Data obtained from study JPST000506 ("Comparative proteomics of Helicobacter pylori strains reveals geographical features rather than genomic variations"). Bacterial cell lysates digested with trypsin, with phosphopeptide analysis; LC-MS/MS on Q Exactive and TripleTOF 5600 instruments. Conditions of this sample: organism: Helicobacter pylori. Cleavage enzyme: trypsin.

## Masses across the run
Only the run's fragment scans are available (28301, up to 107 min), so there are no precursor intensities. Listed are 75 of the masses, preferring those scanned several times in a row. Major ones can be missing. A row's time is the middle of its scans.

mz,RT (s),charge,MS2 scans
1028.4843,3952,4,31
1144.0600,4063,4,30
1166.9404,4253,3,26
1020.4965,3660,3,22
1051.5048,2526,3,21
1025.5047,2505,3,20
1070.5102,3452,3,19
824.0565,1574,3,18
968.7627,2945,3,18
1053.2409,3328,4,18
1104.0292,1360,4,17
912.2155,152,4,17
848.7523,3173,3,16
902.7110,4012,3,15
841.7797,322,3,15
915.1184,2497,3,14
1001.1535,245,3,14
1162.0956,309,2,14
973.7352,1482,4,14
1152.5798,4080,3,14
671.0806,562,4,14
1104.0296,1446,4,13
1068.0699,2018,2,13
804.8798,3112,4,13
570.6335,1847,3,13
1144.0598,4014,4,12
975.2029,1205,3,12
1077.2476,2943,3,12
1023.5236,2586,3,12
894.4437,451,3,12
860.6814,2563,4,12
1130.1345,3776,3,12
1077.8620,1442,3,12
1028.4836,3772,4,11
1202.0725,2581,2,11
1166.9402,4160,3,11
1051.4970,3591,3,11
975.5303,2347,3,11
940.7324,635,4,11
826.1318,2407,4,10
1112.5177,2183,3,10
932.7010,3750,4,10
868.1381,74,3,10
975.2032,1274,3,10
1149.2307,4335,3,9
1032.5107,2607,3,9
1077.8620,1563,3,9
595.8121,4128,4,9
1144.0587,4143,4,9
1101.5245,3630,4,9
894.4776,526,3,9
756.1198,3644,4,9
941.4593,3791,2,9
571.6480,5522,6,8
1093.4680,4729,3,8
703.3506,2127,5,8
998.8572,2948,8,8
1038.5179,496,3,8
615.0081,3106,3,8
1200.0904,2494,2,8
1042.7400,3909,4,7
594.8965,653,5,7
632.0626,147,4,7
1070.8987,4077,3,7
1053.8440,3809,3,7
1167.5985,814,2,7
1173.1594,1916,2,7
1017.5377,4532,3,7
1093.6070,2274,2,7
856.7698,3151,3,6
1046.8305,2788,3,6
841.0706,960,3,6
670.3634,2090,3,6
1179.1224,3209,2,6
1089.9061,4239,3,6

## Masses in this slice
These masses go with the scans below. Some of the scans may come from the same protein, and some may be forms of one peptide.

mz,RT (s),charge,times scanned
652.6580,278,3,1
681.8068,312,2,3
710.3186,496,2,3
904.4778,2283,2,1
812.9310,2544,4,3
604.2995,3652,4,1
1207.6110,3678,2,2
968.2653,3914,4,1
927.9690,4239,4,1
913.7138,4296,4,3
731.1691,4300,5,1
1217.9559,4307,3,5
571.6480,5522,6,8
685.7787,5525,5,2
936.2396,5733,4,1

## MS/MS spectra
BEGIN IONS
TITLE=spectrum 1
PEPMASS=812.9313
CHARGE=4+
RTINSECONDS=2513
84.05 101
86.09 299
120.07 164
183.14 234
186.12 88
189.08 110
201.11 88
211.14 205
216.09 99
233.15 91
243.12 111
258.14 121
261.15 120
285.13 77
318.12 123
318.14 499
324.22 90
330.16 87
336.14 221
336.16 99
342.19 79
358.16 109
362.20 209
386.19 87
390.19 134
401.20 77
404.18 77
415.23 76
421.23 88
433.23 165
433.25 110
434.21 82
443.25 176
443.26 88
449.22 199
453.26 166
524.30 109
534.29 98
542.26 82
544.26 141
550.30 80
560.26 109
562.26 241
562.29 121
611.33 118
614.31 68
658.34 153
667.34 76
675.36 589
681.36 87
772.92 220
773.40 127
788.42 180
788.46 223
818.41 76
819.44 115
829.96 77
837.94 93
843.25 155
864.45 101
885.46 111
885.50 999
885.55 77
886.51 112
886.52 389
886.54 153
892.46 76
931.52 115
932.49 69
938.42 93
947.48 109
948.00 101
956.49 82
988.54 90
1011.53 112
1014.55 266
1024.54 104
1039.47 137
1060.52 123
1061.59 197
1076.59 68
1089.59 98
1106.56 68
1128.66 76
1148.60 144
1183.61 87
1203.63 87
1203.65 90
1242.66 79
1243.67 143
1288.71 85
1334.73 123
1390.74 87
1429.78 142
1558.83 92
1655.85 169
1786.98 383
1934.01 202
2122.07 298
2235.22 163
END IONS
Putative peptide: STFLEPISVHFHIGSQLLDLEPIIEASQK
Confidence in the match: highly likely
Protein: a variant or close relative of Diaminopimelate decarboxylase (lysA, B4XMC6)
Labelled peaks:
433.25: y4
562.29: y5
675.36: y6
788.46: y7
885.50: y8
443.26: y8^2+
1014.55: y9
1242.66: y11
336.16: b3
788.42: b7
2122.07: b19
2235.22: b20
415.23: y4-18
658.34: y6-17
318.14: b3-18
560.26: b5-18
84.05: immonium E-18
86.09: immonium L/I

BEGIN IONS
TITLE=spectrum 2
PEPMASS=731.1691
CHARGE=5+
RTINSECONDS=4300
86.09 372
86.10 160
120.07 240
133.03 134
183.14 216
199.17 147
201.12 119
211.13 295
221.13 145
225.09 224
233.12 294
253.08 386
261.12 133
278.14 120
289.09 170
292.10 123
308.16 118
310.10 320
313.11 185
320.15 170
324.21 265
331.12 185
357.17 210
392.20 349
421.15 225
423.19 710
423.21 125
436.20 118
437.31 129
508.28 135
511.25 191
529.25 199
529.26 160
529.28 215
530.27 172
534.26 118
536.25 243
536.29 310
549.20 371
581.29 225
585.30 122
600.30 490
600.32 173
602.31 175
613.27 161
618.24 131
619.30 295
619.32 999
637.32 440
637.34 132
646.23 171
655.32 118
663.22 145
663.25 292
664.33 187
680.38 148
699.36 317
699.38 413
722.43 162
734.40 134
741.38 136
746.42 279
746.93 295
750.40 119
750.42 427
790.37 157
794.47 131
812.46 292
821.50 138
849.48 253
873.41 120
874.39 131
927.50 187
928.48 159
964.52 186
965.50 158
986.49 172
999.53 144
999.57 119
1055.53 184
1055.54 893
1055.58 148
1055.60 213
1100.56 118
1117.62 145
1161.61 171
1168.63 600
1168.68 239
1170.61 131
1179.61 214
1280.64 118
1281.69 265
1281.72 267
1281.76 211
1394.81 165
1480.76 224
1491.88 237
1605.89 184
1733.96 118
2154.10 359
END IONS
Putative peptide: DHGLLTIVDNTFATPYC(+57.02)QNPLLLGADIVAHSGTK
Confidence in the match: almost certain
Protein: a variant or close relative of Cystathionine gamma-synthase (metB, Q9ZMW7)
Labelled peaks:
529.28: y5
600.30: y6
699.38: y7
812.46: y8
927.50: y9
1055.54: y11
1168.63: y12
1281.72: y13
1394.81: y14
1491.88: y15
746.42: y15^2+
1605.89: y16
1733.96: y17
2154.10: y20
423.19: b4
536.29: b5
637.32: b6
750.42: b7
849.48: b8
964.52: b9
1179.61: b11
699.36: b13^2+
292.10: b3-18
619.32: b6-18
1161.61: b11-18
581.29: b11-18^2+
655.32: b12-17^2+
1480.76: b14-18
741.38: b14-17^2+
722.43: a7
331.12: int. DNT
357.17: int. LGAD

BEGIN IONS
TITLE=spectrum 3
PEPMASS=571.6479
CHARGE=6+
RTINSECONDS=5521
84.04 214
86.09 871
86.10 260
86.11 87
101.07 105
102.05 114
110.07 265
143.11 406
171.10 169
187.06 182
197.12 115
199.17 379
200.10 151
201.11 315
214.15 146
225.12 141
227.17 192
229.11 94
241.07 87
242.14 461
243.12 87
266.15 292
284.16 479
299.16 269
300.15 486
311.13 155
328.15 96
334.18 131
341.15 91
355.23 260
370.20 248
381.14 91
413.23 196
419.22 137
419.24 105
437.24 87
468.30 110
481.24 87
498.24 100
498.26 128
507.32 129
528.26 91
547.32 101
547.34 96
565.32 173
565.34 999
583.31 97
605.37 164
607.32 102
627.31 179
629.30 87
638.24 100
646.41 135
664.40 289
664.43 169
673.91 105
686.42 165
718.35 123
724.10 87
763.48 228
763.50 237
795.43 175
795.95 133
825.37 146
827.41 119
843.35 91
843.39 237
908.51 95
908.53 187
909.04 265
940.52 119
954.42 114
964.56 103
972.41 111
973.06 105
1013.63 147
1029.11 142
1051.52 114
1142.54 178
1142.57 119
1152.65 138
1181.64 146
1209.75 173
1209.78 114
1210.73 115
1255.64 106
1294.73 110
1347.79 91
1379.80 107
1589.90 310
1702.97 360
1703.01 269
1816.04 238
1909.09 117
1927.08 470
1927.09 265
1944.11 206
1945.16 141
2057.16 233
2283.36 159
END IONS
Putative peptide: GIQAQETDLGELIIQLINEHPVHIVVPAIHK
Confidence in the match: almost certain
Protein: Iron-sulfur cluster-binding protein (DD776_01115, A0A438W3E0)
Labelled peaks:
565.34: y5
664.43: y6
763.48: y7
1013.63: y9
507.32: y9^2+
1209.75: y11
605.37: y11^2+
673.91: y12^2+
1589.90: y14
1702.97: y15
1816.04: y16
908.53: y16^2+
1944.11: y17
1029.11: y18^2+
686.42: y18^3+
724.10: y19^3+
2283.36: y20
370.20: b4
498.26: b5
627.31: b6
843.39: b8
1142.54: b11
1927.09: y17-17
481.24: b5-17
825.37: b8-18
86.10: immonium L/I
909.04: y16^2+ 13C

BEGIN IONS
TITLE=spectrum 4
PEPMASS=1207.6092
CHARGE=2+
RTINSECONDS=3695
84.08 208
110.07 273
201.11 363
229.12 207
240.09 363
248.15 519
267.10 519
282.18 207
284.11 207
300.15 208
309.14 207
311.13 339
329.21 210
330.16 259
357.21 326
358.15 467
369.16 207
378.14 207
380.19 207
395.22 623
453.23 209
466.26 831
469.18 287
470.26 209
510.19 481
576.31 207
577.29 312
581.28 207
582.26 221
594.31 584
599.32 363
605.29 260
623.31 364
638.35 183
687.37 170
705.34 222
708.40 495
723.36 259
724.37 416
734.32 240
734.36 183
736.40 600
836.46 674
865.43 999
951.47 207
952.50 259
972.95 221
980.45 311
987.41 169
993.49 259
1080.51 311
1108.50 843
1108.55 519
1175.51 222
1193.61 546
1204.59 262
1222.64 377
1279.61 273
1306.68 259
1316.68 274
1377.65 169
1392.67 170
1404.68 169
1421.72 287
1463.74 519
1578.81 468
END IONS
Putative peptide: LSVGIEHEQDLLEDLEQAFTK
Confidence in the match: almost certain
Protein: a variant or close relative of Cystathionine gamma-synthase (metB, Q9ZMW7)
Labelled peaks:
466.26: y4
723.36: y6
836.46: y7
951.47: y8
1080.51: y9
1193.61: y10
1306.68: y11
1421.72: y12
972.95: y16^2+
357.21: b4
736.40: b7
865.43: b8
993.49: b9
1108.55: b10
1463.74: b13
576.31: y5-18
577.29: y5-17
1404.68: y12-17
282.18: b3-18
1204.59: b11-17
1316.68: b12-18
708.40: a7
380.19: int. IEH
470.26: int. QDLL
510.19: int. HEQD

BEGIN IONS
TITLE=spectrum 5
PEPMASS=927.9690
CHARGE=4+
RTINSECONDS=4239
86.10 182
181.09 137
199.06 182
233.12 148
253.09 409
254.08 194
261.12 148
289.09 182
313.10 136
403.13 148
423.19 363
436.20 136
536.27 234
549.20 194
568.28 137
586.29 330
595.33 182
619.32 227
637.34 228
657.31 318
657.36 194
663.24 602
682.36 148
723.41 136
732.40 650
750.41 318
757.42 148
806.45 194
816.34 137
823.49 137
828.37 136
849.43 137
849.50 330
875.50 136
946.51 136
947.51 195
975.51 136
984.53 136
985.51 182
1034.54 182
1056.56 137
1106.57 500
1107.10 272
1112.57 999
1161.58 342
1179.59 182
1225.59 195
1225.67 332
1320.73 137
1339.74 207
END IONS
Putative peptide: DHGLLTIVDNTFATPYC(+57.02)QNPLLLGADIVAH(+57.02)SGTK
Confidence in the match: less likely
Protein: a variant or close relative of Cystathionine gamma-synthase (metB, Q9ZMW7), if the peptide is right
Labelled peaks:
586.29: y5
984.53: y9
1112.57: y11
1225.67: y12
253.09: b2
536.27: b5
637.34: b6
750.41: b7
849.50: b8
1179.59: b11
1106.57: b30^3+
568.28: y5-18
1320.73: y13-18
619.32: b6-18
732.40: b7-18
946.51: b9-18
1161.58: b11-18
86.10: immonium L/I

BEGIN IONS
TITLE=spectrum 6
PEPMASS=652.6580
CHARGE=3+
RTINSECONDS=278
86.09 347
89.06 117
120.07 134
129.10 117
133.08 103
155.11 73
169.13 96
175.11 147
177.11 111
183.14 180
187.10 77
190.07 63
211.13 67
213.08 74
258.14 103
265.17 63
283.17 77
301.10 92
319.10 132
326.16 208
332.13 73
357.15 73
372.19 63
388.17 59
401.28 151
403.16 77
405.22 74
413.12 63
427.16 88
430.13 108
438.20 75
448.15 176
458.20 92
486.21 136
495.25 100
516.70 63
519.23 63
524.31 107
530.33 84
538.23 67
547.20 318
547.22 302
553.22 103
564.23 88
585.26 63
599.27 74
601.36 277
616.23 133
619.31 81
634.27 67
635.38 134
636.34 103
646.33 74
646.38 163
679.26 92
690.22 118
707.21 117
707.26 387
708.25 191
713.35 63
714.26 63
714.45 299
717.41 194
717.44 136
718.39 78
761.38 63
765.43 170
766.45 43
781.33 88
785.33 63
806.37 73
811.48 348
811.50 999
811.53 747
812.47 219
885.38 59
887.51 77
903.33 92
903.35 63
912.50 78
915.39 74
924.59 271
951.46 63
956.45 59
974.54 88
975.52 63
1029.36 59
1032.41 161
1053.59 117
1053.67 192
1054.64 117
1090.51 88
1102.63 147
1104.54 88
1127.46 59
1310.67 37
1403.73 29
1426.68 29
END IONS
Putative peptide: (+57.02)-C(+57.02)TEVC(+57.02)PVEIPLAELIR
Confidence in the match: more likely than not
Protein: Iron-sulfur cluster-binding protein (DD776_01115, A0A438W3E0), if the peptide is right
Labelled peaks:
401.28: y3
530.33: y4
601.36: y5
714.45: y6
811.50: y7
924.59: y8
448.15: b3
547.22: b4
707.26: b5
903.35: b7
1032.41: b8
1426.68: b12
301.10: b2-18
190.07: a1
679.26: a5
524.31: int. PLAEL
86.09: immonium L/I

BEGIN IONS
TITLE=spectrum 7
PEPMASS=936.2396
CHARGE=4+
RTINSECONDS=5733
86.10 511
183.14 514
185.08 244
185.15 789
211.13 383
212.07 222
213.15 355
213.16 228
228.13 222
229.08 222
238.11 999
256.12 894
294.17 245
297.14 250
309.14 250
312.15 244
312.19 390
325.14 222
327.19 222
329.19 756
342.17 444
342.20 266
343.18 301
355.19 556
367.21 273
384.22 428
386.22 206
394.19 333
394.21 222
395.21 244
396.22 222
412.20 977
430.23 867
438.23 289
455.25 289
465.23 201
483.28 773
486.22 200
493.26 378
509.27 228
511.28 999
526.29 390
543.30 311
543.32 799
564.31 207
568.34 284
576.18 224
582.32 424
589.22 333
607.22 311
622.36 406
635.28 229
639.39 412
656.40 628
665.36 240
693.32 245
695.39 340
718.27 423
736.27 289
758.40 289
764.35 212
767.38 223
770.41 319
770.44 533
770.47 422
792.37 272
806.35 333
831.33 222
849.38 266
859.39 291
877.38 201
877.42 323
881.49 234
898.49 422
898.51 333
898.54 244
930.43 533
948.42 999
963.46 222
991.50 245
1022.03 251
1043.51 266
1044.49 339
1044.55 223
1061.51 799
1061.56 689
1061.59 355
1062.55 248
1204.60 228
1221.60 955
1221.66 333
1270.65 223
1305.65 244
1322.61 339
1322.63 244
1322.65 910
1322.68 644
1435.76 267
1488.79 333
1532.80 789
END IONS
Putative peptide: LVESFDDAAILNNLLAPSAVGVPITC(+57.02)YQNIITGPR
Confidence in the match: highly likely
Protein: Iron-sulfur cluster-binding protein (DD776_01115, A0A438W3E0)
Labelled peaks:
329.19: y3
543.32: y5
656.40: y6
770.44: y7
898.51: y8
1061.56: y9
1221.60: y10
1322.65: y11
1435.76: y12
1532.80: y13
1022.03: y19^2+
213.16: b2
342.20: b3
806.35: b7
877.38: b8
948.42: b9
1061.51: b10
526.29: y5-17
639.39: y6-17
881.49: y8-17
1044.55: y9-17
1204.60: y10-17
1305.65: y11-17
758.40: y13-17^2+
859.39: b8-18
930.43: b9-18
1043.51: b10-18
1270.65: b12-18
511.28: int. PSAVGV
635.28: int. PITC(+57.02)Y
86.10: immonium L/I

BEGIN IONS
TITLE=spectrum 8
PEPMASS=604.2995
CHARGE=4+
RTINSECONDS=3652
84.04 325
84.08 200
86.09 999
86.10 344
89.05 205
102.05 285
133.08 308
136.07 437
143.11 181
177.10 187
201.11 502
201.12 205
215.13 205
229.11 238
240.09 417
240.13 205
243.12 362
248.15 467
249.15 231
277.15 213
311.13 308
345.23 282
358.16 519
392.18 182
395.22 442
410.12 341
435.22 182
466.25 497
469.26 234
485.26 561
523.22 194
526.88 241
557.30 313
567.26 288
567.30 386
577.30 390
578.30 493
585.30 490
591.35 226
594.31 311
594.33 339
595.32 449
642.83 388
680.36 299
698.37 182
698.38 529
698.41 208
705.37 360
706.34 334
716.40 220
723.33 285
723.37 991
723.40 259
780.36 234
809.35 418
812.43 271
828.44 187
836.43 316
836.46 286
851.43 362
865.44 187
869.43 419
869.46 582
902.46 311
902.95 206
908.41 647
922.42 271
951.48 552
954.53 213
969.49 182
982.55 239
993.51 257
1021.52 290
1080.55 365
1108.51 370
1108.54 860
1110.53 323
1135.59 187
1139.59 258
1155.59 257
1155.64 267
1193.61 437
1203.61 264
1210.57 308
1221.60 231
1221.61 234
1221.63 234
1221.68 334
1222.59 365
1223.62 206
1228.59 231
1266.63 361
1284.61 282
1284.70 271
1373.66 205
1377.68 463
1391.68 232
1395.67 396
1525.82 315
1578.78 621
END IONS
The same neutral mass as scan 4, at another charge. Shared peaks include that scan's b8, b9, b10, y6, y7, y8 and y10.
Putative peptide: LSVGIEHEQDLLEDLEQAFTK
Confidence in the match: highly likely
Protein: a variant or close relative of Cystathionine gamma-synthase (metB, Q9ZMW7)
Labelled peaks:
594.33: y5
723.37: y6
836.46: y7
951.48: y8
1193.61: y10
201.12: b2
865.44: b8
993.51: b9
1108.54: b10
1221.61: b11
1578.78: b14
577.30: y5-17
705.37: y6-18
706.34: y6-17
1203.61: b11-18
86.09: immonium L/I

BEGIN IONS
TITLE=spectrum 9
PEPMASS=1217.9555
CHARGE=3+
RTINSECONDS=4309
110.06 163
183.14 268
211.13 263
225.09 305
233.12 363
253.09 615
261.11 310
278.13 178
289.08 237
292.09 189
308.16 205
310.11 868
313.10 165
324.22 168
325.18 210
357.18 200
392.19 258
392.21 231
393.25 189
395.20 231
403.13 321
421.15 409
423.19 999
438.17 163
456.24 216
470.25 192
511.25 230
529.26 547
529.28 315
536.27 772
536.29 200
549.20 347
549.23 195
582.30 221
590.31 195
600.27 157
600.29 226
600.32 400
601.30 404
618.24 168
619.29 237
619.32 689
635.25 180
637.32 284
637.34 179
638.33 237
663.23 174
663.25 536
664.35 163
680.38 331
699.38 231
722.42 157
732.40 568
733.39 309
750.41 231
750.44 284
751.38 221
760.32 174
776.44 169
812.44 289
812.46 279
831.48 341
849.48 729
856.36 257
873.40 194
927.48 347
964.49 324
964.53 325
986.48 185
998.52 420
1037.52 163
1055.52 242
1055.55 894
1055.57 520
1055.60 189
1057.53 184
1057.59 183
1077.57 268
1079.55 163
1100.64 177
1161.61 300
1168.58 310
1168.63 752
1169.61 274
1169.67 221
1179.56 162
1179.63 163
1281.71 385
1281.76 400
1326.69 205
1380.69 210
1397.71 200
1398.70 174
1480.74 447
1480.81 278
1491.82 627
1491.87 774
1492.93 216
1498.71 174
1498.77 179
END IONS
Same neutral mass as scan 2, at another charge and at about the same time. Recurring here: that scan's y5, y7, y8, y9, y11, y12, y13 and y15.
Putative peptide: DHGLLTIVDNTFATPYC(+57.02)QNPLLLGADIVAHSGTK
Confidence in the match: almost certain
Protein: a variant or close relative of Cystathionine gamma-synthase (metB, Q9ZMW7)
Labelled peaks:
392.21: y4
529.28: y5
600.32: y6
699.38: y7
812.46: y8
927.48: y9
998.52: y10
1055.55: y11
1168.63: y12
1281.71: y13
1491.87: y15
1077.57: y20^2+
310.11: b3
423.19: b4
536.27: b5
750.41: b7
849.48: b8
964.49: b9
590.31: b11^2+
1326.69: b12
1397.71: b13
1498.77: b14
511.25: y5-18
582.30: y6-18
1037.52: y11-18
619.32: b6-18
732.40: b7-18
831.48: b8-18
1380.69: b13-17
1480.74: b14-18
722.42: a7
357.18: int. LGAD
663.25: int. PYC(+57.02)QN

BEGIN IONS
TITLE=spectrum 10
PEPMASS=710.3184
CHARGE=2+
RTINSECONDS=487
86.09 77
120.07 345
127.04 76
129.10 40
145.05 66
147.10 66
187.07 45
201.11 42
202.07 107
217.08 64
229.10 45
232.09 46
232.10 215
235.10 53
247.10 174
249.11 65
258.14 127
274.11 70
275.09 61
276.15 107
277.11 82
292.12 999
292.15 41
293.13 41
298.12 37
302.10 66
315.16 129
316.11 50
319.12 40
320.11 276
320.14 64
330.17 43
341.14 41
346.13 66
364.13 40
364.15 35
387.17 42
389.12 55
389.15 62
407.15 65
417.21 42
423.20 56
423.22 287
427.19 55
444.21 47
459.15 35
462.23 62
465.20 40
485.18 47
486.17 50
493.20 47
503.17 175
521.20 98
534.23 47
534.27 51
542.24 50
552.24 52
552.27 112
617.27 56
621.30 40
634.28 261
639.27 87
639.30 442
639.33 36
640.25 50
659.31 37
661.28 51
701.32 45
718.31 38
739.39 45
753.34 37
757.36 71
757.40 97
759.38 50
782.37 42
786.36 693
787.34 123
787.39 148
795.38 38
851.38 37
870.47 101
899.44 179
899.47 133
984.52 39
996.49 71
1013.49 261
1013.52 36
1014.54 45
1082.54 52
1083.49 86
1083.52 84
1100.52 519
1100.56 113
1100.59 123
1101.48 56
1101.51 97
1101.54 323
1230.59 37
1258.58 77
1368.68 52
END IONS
Putative peptide: (+57.02)-DFSNLFSEFEK
Confidence in the match: more likely than not
Not ruled out: D(+57.02)FSNLFSEFEK (less likely)
Protein: a variant or close relative of Putative peroxiredoxin bcp (bcp, A0ABD7CAH1), if the peptide is right
Labelled peaks for the leading candidate:
276.15: y2
423.22: y3
552.27: y4
639.30: y5
786.36: y6
899.44: y7
1013.49: y8
1100.52: y9
407.15: b3
521.20: b4
634.28: b5
621.30: y5-18
1083.49: y9-17
389.15: b3-18
493.20: a4
701.32: p-18^2+
462.23: int. FSNL

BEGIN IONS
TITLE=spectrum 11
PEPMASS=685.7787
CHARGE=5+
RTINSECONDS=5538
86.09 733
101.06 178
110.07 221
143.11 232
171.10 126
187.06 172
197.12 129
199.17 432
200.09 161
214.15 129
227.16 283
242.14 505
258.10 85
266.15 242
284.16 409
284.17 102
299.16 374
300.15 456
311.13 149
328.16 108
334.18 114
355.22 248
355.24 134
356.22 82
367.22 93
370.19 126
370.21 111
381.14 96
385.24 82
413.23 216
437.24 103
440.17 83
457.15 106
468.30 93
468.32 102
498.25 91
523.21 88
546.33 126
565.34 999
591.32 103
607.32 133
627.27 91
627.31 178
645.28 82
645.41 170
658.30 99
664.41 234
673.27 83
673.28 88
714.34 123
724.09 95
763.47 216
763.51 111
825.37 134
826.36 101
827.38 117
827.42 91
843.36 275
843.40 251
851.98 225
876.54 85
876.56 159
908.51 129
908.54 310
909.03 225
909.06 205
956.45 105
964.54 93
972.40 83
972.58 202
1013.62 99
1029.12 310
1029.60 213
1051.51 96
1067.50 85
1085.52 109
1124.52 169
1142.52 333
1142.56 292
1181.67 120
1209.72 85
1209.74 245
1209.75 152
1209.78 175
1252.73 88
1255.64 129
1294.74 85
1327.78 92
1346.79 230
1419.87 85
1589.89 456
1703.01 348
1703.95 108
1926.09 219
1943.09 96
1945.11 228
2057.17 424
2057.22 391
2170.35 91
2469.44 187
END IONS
The same neutral mass as scan 3, in a different charge state and at about the same time. The peaks in common include that scan's y6, y7, y9, y11, y14, y16^2+, y18^2+ and y19^3+.
Putative peptide: GIQAQETDLGELIIQLINEHPVHIVVPAIHK
Confidence in the match: almost certain
Protein: Iron-sulfur cluster-binding protein (DD776_01115, A0A438W3E0)
Labelled peaks:
284.17: y2
468.30: y4
565.34: y5
664.41: y6
763.47: y7
876.56: y8
1013.62: y9
1209.75: y11
1346.79: y12
1589.89: y14
851.98: y15^2+
908.54: y16^2+
972.58: y17^2+
2057.22: y18
1029.12: y18^2+
724.09: y19^3+
2469.44: y22
370.21: b4
627.31: b6
843.40: b8
956.45: b9
1142.52: b11
1926.09: y17-18
825.37: b8-18
826.36: b8-17
1124.52: b11-18
356.22: int. ELI
468.32: int. LIIQ
645.41: int. PVHIVV

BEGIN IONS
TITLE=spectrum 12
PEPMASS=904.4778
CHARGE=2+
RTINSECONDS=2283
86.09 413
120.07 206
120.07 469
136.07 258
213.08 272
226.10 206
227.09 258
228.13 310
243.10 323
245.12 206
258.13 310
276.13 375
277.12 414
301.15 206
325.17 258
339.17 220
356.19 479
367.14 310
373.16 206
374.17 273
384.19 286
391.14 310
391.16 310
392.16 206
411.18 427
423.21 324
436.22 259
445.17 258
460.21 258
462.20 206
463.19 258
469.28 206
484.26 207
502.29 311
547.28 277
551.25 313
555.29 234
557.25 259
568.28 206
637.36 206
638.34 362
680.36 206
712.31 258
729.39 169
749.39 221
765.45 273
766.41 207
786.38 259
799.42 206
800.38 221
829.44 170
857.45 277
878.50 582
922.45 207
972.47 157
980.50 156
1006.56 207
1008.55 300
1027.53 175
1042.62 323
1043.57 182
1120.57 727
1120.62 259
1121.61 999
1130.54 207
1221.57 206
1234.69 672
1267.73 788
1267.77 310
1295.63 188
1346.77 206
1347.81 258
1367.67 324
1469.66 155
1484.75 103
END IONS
Putative peptide: FQDALINQIQTIFEK
Confidence in the match: highly likely
Protein: Neuraminyllactose-binding hemagglutinin (C2R72_00370, A0A2T6VYG6)
Labelled peaks:
637.36: y5
878.50: y7
1006.56: y8
1120.62: y9
1346.77: y11
391.16: b3
462.20: b4
1043.57: b9
373.16: b3-18
445.17: b4-17

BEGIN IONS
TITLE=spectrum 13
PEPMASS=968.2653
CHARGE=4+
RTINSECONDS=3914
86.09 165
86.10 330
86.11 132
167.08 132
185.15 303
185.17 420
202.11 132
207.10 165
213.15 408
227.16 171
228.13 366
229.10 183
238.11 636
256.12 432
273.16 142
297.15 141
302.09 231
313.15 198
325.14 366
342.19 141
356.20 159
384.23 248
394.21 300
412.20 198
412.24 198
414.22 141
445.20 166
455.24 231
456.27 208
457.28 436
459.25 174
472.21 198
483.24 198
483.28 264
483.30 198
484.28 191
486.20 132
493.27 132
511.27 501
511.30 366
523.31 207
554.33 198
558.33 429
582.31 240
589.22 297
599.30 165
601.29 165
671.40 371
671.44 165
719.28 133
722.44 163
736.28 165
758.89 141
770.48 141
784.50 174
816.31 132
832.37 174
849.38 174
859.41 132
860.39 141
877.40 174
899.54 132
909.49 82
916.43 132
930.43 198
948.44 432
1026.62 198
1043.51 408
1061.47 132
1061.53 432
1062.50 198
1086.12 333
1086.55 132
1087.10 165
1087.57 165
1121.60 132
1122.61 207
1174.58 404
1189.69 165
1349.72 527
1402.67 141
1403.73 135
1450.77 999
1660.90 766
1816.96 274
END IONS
Relative to scan 7, this peptide measures about 128.10 Da heavier. Shared peaks include that scan's b9 and b10. Moved by the same mass: scan 7's y3 to 457.28 (y4 here), y6 to 784.50 (y7 here), y8 to 1026.62 (y9 here), y9 to 1189.69 (y10 here), y10 to 1349.72 (y11 here).
Putative peptide: LVESFDDAAILNNLLAPSAVGVPITC(+57.02)YQNIITGPRK
Confidence in the match: highly likely
Protein: Iron-sulfur cluster-binding protein (DD776_01115, A0A438W3E0)
Labelled peaks:
457.28: y4
558.33: y5
784.50: y7
1026.62: y9
1189.69: y10
1349.72: y11
1450.77: y12
1660.90: y14
1816.96: y16
1121.60: y21^2+
877.40: b8
948.44: b9
1061.53: b10
1174.58: b11
1402.67: b13
930.43: b9-18
1043.51: b10-18
185.17: a2
356.20: int. QNI
86.10: immonium L/I

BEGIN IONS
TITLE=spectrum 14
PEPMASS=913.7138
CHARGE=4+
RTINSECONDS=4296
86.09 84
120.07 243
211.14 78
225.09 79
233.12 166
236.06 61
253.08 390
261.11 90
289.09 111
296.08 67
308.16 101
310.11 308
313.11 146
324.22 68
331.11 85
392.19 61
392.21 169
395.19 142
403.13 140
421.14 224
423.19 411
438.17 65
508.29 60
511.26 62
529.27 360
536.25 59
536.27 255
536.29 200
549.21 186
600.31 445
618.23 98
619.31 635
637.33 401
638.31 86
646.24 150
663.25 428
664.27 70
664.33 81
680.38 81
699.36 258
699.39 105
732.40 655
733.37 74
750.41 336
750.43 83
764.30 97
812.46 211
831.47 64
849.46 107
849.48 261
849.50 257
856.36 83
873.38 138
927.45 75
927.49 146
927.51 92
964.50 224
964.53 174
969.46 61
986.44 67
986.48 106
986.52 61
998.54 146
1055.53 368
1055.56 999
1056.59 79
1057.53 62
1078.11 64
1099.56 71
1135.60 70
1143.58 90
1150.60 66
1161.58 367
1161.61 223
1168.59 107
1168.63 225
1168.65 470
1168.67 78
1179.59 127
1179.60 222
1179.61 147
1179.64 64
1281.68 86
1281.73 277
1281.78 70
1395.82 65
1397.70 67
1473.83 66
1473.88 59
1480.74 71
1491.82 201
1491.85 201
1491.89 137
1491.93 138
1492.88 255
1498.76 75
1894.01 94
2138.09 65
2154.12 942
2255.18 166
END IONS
The same neutral mass as scan 2, in a different charge state and at about the same time. Recurring here: scan 2's b11, y6, y8, y9, y12, y13, y15 and y20.
Putative peptide: DHGLLTIVDNTFATPYC(+57.02)QNPLLLGADIVAHSGTK
Confidence in the match: almost certain
Protein: a variant or close relative of Cystathionine gamma-synthase (metB, Q9ZMW7)
Labelled peaks:
392.21: y4
529.27: y5
600.31: y6
699.36: y7
812.46: y8
927.49: y9
998.54: y10
1055.56: y11
1168.63: y12
1281.73: y13
1491.85: y15
1894.01: y18
2154.12: y20
2255.18: y21
1179.61: y33^3+
423.19: b4
536.29: b5
637.33: b6
750.41: b7
849.48: b8
964.50: b9
1179.60: b11
1397.70: b13
1498.76: b14
511.26: y5-18
1473.83: y15-18
619.31: b6-18
732.40: b7-18
831.47: b8-18
1161.58: b11-18
1480.74: b14-18
508.29: a5

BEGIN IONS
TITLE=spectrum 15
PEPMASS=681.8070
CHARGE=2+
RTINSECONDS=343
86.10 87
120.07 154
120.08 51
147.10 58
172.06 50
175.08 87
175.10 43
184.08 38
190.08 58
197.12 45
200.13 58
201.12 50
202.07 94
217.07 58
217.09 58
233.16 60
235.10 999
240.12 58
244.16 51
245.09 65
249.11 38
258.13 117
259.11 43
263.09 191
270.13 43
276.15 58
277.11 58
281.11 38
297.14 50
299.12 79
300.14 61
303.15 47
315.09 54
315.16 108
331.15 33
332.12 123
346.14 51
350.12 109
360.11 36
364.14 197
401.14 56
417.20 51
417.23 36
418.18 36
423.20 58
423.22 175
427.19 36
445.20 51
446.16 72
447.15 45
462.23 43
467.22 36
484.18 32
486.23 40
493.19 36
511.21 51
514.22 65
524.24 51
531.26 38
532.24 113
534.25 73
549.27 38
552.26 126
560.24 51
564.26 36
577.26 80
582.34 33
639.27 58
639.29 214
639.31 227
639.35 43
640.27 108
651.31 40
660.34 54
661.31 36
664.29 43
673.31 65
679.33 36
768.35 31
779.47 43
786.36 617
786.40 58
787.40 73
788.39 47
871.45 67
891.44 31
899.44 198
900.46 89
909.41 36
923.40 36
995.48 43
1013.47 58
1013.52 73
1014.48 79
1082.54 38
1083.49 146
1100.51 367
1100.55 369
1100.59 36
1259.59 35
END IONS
Putative peptide: DFSNLFSEFEK
Confidence in the match: almost certain
Protein: a variant or close relative of Putative peroxiredoxin bcp (bcp, A0ABD7CAH1)
Labelled peaks:
423.22: y3
552.26: y4
639.31: y5
786.36: y6
899.44: y7
1100.51: y9
577.26: b5
534.25: y4-18
768.35: y6-18
995.48: y8-18
1083.49: y9-17
245.09: b2-18
332.12: b3-18
446.16: b4-18
447.15: b4-17
560.24: b5-17
549.27: a5
673.31: p-17^2+
462.23: int. FSNL
86.10: immonium L/I

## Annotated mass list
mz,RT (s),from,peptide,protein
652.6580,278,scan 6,(+57.02)-C(+57.02)TEVC(+57.02)PVEIPLAELIR (uncertain),"Iron-sulfur cluster-binding protein (A0A438W3E0), if the peptide is right"
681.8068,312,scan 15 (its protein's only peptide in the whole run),DFSNLFSEFEK,a variant or close relative of bcp (rests on one peptide)
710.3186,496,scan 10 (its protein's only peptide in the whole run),(+57.02)-DFSNLFSEFEK (uncertain),"a variant or close relative of bcp, if the peptide is right (rests on one peptide)"
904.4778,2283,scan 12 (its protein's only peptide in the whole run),FQDALINQIQTIFEK,Neuraminyllactose-binding hemagglutinin (A0A2T6VYG6) (rests on one peptide)
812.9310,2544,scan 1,STFLEPISVHFHIGSQLLDLEPIIEASQK,a variant or close relative of lysA
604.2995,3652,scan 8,LSVGIEHEQDLLEDLEQAFTK,a variant or close relative of metB
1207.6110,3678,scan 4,LSVGIEHEQDLLEDLEQAFTK,a variant or close relative of metB
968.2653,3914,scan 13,LVESFDDAAILNNLLAPSAVGVPITC(+57.02)YQNIITGPRK,Iron-sulfur cluster-binding protein (A0A438W3E0)
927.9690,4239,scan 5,DHGLLTIVDNTFATPYC(+57.02)QNPLLLGADIVAH(+57.02)SGTK (only a guess),"a variant or close relative of metB, if the peptide is right"
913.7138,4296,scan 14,DHGLLTIVDNTFATPYC(+57.02)QNPLLLGADIVAHSGTK,a variant or close relative of metB
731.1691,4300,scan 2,DHGLLTIVDNTFATPYC(+57.02)QNPLLLGADIVAHSGTK,a variant or close relative of metB
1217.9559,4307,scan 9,DHGLLTIVDNTFATPYC(+57.02)QNPLLLGADIVAHSGTK,a variant or close relative of metB
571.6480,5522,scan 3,GIQAQETDLGELIIQLINEHPVHIVVPAIHK,Iron-sulfur cluster-binding protein (A0A438W3E0)
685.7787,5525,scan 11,GIQAQETDLGELIIQLINEHPVHIVVPAIHK,Iron-sulfur cluster-binding protein (A0A438W3E0)
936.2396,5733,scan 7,LVESFDDAAILNNLLAPSAVGVPITC(+57.02)YQNIITGPR,Iron-sulfur cluster-binding protein (A0A438W3E0)

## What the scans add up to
- Scans 2, 4, 8, 9 and 14: 2 peptides of Cystathionine gamma-synthase (metB, Q9ZMW7) or of its close relatives. Scan 5 may belong here too.
- Scans 3, 7, 11 and 13: 3 peptides of Iron-sulfur cluster-binding protein (DD776_01115, A0A438W3E0). These scans cover residues 131-161 and 245-280 of its 481 residues. Scan 6 may belong here too.